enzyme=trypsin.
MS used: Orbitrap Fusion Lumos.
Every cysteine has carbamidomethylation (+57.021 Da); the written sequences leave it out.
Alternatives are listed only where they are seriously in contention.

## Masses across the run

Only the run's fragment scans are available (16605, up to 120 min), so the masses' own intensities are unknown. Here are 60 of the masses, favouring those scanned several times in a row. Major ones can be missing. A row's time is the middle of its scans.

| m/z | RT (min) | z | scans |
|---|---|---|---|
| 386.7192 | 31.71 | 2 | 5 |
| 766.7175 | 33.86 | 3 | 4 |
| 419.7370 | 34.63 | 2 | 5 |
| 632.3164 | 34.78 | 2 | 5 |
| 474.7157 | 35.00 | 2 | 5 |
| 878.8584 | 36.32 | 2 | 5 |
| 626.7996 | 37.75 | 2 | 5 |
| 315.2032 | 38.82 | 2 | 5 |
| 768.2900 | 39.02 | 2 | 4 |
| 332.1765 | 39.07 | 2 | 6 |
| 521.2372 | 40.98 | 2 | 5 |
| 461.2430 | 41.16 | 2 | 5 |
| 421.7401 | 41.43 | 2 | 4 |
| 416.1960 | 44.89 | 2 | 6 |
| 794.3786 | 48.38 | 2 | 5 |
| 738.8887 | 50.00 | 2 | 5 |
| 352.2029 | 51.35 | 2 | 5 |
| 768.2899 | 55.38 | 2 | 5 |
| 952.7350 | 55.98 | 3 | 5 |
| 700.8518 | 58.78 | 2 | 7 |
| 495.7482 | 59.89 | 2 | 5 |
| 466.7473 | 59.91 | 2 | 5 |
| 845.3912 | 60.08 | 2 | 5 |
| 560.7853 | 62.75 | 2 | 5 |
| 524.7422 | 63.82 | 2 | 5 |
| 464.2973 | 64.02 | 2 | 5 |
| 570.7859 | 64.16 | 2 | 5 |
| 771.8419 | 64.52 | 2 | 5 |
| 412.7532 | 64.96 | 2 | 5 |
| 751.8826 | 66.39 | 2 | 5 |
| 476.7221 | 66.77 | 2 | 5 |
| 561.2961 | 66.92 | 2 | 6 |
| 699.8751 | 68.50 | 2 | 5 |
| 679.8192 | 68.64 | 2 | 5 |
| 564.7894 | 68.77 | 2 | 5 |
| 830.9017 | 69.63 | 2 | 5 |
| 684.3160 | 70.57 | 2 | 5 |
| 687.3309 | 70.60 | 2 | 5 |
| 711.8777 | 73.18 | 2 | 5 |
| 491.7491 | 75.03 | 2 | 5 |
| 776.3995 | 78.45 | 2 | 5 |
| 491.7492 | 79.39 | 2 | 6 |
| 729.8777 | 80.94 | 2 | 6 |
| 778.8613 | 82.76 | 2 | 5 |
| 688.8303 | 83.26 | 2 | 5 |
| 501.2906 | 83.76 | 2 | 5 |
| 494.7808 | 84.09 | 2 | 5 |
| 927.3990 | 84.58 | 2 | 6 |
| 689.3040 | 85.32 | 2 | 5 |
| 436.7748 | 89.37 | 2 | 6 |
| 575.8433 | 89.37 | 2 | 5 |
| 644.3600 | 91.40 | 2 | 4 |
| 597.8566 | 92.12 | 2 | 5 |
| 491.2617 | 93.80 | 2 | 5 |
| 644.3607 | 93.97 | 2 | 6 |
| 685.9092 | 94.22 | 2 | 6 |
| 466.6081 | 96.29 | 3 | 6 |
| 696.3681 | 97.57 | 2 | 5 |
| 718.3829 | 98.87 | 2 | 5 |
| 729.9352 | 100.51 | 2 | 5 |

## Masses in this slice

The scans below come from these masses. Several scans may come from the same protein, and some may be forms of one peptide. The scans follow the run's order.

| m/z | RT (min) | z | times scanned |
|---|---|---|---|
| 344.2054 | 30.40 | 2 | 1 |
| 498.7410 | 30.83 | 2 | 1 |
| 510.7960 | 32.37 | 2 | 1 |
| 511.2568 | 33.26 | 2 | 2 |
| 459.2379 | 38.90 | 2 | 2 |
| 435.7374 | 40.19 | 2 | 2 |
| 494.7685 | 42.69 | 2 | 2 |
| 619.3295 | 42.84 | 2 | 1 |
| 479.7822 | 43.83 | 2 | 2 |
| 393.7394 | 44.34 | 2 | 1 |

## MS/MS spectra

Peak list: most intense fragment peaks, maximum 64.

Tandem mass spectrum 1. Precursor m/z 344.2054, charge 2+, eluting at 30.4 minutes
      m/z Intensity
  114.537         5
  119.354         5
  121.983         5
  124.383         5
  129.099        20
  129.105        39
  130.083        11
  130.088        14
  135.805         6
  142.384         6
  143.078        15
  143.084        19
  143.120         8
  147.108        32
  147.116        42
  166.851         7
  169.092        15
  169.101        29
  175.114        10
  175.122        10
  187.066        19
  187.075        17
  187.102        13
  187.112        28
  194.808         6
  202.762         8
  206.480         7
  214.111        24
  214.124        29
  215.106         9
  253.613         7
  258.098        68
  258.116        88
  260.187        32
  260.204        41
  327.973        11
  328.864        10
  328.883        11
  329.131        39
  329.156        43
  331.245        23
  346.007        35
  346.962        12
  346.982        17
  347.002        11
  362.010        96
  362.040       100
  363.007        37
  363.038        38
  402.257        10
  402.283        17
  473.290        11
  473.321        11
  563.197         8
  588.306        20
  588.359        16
Peptide call: VDAAALK (confidence 0.90)
Explained peaks: 147.116 [y1], 260.204 [y2], 331.245 [y3], 402.283 [y4], 473.321 [y5], 588.359 [y6], 215.106 [b2], 129.105 [y1-H2O], 130.088 [y1-NH3], 187.112 [a2]

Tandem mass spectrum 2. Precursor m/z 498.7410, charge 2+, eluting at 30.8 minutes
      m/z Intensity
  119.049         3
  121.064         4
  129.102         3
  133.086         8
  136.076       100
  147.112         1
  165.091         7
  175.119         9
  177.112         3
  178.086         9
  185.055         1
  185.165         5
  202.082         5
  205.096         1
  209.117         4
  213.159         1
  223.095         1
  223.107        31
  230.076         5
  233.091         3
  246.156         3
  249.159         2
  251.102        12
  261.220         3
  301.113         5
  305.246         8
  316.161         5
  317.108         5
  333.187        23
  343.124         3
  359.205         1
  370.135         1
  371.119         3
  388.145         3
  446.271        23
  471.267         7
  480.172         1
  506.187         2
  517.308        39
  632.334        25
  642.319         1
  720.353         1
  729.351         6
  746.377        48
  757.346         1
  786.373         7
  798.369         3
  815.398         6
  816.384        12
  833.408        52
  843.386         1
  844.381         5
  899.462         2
Peptide call: YSNDAISAR (confidence 0.99)
Explained peaks: 175.119 [y1], 246.156 [y2], 333.187 [y3], 446.271 [y4], 517.308 [y5], 632.334 [y6], 746.377 [y7], 833.408 [y8], 251.102 [b2], 480.172 [b4], 316.161 [y3-NH3], 729.351 [y7-NH3], 815.398 [y8-H2O], 816.384 [y8-NH3], 233.091 [b2-H2O], 223.107 [a2], 202.082 [int(SN)], 230.076 [int(ND)], 301.113 [int(NDA)], 317.108 [int(SND)], 388.145 [int(SNDA)], 136.076 [imm Y]

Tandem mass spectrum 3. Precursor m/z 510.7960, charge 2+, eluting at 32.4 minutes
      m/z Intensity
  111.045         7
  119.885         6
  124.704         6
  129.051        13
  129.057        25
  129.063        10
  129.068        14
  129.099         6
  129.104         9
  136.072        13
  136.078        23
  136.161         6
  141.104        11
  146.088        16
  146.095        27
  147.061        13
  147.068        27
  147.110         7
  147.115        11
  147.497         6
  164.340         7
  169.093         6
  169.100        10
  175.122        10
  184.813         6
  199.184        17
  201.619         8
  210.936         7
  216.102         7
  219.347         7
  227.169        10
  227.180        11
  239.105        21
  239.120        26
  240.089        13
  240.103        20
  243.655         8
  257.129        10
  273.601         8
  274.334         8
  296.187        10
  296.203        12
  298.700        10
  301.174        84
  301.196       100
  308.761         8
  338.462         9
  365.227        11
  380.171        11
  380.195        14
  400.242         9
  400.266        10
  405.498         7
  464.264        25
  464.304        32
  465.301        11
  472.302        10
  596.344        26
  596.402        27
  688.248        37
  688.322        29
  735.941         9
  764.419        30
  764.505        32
Peptide call: QQPAPVVPGK (confidence 0.99)
Explained peaks: 147.115 [y1], 301.196 [y3], 400.266 [y4], 596.402 [y6], 298.700 [y6^2+], 764.505 [y8], 257.129 [b2], 129.104 [y1-H2O], 239.120 [b2-H2O], 240.103 [b2-NH3]

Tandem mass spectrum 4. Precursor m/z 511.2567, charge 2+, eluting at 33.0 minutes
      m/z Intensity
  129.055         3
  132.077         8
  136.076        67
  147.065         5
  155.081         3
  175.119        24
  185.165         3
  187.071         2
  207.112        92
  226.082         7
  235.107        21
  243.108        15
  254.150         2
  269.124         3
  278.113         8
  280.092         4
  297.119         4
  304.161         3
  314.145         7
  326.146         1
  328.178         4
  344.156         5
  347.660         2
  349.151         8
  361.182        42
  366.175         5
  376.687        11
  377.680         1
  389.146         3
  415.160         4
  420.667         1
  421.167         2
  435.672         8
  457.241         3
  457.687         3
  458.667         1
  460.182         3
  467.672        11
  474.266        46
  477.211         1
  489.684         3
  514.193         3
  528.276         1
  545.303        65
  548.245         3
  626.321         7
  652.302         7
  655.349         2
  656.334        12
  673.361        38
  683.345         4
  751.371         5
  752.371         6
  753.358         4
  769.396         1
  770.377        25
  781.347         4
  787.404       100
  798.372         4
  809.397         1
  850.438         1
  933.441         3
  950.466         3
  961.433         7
Peptide call: AYNQALGER (confidence 0.99)
Explained peaks: 175.119 [y1], 304.161 [y2], 361.182 [y3], 474.266 [y4], 545.303 [y5], 673.361 [y6], 787.404 [y7], 950.466 [y8], 235.107 [b2], 349.151 [b3], 477.211 [b4], 548.245 [b5], 344.156 [y3-NH3], 457.241 [y4-NH3], 528.276 [y5-NH3], 655.349 [y6-H2O], 656.334 [y6-NH3], 328.178 [y6-H2O^2+], 769.396 [y7-H2O], 770.377 [y7-NH3], 933.441 [y8-NH3], 460.182 [b4-NH3], 207.112 [a2], 187.071 [int(GE)], 243.108 [int(NQ)], 278.113 [int(YN)], 314.145 [int(NQA)], 136.076 [imm Y]

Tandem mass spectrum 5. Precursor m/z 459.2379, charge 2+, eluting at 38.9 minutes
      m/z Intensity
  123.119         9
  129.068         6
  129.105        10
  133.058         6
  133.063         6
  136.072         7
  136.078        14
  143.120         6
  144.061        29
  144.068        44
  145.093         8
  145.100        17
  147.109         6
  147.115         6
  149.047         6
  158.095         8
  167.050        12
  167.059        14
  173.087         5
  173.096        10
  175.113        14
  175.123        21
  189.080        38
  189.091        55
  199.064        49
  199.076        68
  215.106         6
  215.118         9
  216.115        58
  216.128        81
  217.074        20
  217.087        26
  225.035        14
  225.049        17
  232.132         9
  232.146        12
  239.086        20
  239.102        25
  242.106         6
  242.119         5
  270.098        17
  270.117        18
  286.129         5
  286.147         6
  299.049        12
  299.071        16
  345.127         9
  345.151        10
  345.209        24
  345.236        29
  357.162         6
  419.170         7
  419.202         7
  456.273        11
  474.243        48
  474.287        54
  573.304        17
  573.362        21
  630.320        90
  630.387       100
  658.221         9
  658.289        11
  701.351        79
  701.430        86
Peptide call: DTAGVEIGR (confidence 0.99)
Explained peaks: 175.123 [y1], 232.146 [y2], 345.236 [y3], 474.287 [y4], 573.362 [y5], 217.087 [b2], 345.151 [b4], 158.095 [y1-NH3], 215.118 [y2-NH3], 456.273 [y4-H2O], 199.076 [b2-H2O], 270.117 [b3-H2O], 189.091 [a2]

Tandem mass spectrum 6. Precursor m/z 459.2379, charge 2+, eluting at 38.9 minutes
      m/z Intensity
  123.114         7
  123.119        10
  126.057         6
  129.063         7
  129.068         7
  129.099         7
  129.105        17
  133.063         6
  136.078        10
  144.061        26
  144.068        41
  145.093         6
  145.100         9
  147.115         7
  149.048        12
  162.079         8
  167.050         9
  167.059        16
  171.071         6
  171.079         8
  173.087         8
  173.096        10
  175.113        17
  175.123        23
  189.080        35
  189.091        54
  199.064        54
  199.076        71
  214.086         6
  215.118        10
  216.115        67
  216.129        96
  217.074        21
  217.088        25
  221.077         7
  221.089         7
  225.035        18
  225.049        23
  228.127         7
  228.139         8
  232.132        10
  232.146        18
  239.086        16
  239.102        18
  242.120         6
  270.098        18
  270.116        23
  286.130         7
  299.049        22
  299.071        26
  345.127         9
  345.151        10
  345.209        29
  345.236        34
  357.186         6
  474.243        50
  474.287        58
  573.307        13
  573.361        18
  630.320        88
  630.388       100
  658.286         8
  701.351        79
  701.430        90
Same precursor as scan 5 and at about the same time. The peaks in common include scan 5's b2, b4, y1, y2, y3 and y4.
Peptide call: DTAGVEIGR (confidence 0.99)
Explained peaks: 175.123 [y1], 232.146 [y2], 345.236 [y3], 474.287 [y4], 217.088 [b2], 345.151 [b4], 215.118 [y2-NH3], 199.076 [b2-H2O], 270.116 [b3-H2O], 189.091 [a2]

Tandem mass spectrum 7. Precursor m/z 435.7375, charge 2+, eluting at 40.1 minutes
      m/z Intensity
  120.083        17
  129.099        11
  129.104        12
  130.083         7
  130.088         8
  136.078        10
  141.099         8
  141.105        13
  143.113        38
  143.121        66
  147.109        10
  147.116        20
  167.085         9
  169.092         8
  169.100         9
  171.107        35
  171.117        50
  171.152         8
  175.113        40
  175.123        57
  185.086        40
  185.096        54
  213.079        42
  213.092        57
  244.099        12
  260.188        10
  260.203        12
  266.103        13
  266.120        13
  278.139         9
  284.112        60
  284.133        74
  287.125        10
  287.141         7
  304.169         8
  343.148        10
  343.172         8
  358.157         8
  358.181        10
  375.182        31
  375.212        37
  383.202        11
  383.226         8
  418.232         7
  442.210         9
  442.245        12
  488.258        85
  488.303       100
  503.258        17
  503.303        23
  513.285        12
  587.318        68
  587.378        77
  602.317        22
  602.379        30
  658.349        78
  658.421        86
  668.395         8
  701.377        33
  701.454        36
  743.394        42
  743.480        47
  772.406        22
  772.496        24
Peptide call: DPAVLAER (confidence 0.99)
Explained peaks: 175.123 [y1], 304.169 [y2], 375.212 [y3], 213.092 [b2], 284.133 [b3], 383.202 [b4], 287.141 [y2-NH3], 358.181 [y3-NH3], 266.120 [b3-H2O], 185.096 [a2]

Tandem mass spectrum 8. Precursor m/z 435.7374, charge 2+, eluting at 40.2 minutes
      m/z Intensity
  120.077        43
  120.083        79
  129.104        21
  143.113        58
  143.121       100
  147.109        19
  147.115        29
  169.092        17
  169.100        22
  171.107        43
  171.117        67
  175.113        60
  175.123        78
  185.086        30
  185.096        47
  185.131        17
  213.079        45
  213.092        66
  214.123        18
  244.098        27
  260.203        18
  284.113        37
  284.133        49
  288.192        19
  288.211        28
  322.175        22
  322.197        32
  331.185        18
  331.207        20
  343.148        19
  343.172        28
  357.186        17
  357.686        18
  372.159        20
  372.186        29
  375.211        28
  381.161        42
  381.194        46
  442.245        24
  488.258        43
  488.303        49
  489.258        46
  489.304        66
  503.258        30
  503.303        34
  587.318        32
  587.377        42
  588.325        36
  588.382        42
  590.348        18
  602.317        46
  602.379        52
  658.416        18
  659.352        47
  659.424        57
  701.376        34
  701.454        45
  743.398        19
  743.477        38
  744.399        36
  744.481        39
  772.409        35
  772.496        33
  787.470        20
Same precursor as scan 7 and at about the same time. Shared peaks include that scan's b2, b3, y1 and y3.
Peptide call: DPAVLAER (confidence 0.90)
Explained peaks: 175.123 [y1], 375.211 [y3], 213.092 [b2], 284.133 [b3], 357.186 [y3-H2O], 185.096 [a2]

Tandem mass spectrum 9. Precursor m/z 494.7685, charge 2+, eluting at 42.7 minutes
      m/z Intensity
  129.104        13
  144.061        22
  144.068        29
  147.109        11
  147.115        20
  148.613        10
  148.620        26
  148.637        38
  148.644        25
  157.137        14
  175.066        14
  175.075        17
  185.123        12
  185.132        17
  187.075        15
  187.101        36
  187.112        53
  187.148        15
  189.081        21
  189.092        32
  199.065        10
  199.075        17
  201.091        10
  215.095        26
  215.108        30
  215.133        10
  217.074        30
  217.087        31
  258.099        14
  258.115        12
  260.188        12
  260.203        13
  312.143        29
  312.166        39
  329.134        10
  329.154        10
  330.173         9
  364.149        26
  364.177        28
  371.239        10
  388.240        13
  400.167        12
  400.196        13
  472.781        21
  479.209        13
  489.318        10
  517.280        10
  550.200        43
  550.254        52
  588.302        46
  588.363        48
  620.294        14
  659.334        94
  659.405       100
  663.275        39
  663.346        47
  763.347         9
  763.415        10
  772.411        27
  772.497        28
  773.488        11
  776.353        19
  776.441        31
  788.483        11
Peptide call: DTLAAEQLK (confidence 0.90)
Explained peaks: 147.115 [y1], 260.203 [y2], 588.363 [y5], 659.405 [y6], 217.087 [b2], 330.173 [b3], 129.104 [y1-H2O], 371.239 [y3-NH3], 199.075 [b2-H2O], 312.166 [b3-H2O], 189.092 [a2]

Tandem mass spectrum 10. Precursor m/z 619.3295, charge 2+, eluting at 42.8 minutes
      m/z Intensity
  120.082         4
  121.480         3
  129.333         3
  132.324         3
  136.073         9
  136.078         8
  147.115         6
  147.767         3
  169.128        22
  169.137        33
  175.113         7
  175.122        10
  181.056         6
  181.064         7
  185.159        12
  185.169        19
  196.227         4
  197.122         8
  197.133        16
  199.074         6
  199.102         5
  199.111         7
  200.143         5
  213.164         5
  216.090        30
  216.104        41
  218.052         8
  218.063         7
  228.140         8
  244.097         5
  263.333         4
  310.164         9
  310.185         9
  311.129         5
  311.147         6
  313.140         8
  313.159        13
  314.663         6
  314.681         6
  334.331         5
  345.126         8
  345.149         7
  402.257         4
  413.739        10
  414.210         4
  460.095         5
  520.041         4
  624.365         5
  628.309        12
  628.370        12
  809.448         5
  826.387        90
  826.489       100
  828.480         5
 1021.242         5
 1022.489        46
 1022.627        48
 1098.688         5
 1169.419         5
Peptide call: SQPVPTPEINR (confidence 0.90)
Explained peaks: 175.122 [y1], 402.257 [y3], 314.681 [y5^2+], 413.739 [y7^2+], 216.104 [b2], 313.159 [b3], 809.448 [y7-NH3], 199.074 [b2-NH3]

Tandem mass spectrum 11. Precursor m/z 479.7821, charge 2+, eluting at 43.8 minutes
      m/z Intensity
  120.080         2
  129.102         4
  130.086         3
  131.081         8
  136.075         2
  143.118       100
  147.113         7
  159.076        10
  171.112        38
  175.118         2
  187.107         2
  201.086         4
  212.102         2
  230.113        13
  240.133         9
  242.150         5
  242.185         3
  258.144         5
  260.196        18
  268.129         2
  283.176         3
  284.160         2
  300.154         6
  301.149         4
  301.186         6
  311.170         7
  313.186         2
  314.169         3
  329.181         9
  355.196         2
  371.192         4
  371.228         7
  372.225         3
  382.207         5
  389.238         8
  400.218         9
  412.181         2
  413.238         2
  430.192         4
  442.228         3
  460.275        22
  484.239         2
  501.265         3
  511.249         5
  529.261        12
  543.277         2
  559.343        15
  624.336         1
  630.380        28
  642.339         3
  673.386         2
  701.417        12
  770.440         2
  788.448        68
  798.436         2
Peptide call: AVSAAVAELK (confidence 0.99)
Explained peaks: 147.113 [y1], 260.196 [y2], 389.238 [y3], 460.275 [y4], 559.343 [y5], 630.380 [y6], 701.417 [y7], 788.448 [y8], 171.112 [b2], 258.144 [b3], 329.181 [b4], 400.218 [b5], 129.102 [y1-H2O], 130.086 [y1-NH3], 242.185 [y2-H2O], 371.228 [y3-H2O], 770.440 [y8-H2O], 240.133 [b3-H2O], 311.170 [b4-H2O], 382.207 [b5-H2O], 143.118 [a2], 301.186 [a4], 372.225 [a5], 131.081 [int(SA-CO)], 159.076 [int(SA)], 187.107 [int(VS)], 201.086 [int(AE)], 212.102 [int(SAA-H2O)], 230.113 [int(SAA)], 242.150 [int(AAV)], 300.154 [int(VAE)], 313.186 [int(AAVA)], 314.169 [int(AEL)], 371.192 [int(AVAE)], 413.238 [int(VAEL)]

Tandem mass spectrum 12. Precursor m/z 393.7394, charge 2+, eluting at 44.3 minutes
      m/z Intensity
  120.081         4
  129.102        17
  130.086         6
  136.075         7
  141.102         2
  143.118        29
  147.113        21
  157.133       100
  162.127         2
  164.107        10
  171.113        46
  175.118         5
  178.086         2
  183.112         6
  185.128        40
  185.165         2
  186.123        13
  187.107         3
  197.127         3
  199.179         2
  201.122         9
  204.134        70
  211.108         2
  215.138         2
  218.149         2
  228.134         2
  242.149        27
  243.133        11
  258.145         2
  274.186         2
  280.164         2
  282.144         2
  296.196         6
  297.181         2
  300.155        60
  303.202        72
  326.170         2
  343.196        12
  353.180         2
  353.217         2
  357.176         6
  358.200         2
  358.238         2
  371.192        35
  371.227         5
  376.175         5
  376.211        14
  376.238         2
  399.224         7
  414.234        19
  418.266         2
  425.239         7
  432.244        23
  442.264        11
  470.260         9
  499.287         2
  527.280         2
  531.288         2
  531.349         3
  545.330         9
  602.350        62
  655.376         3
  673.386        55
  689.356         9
Peptide call: LAGLEVGK (confidence 0.99)
Explained peaks: 147.113 [y1], 204.134 [y2], 303.202 [y3], 432.244 [y4], 545.330 [y5], 602.350 [y6], 673.386 [y7], 185.128 [b2], 242.149 [b3], 129.102 [y1-H2O], 130.086 [y1-NH3], 186.123 [y2-H2O], 187.107 [y2-NH3], 414.234 [y4-H2O], 655.376 [y7-H2O], 157.133 [a2], 143.118 [int(GL-CO)], 171.113 [int(GL)], 215.138 [int(LE-CO)], 243.133 [int(LE)], 282.144 [int(GLE-H2O)], 300.155 [int(GLE)], 371.192 [int(AGLE)], 399.224 [int(GLEV)]

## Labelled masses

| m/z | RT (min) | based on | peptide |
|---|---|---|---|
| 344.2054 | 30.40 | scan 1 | VDAAALK |
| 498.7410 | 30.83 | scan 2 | YSNDAISAR |
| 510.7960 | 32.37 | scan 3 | QQPAPVVPGK |
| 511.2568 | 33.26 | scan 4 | AYNQALGER |
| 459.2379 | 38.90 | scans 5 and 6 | DTAGVEIGR |
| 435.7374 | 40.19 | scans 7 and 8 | DPAVLAER |
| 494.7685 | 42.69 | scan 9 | DTLAAEQLK |
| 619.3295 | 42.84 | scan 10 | SQPVPTPEINR |
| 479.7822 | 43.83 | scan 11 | AVSAAVAELK |
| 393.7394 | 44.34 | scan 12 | LAGLEVGK |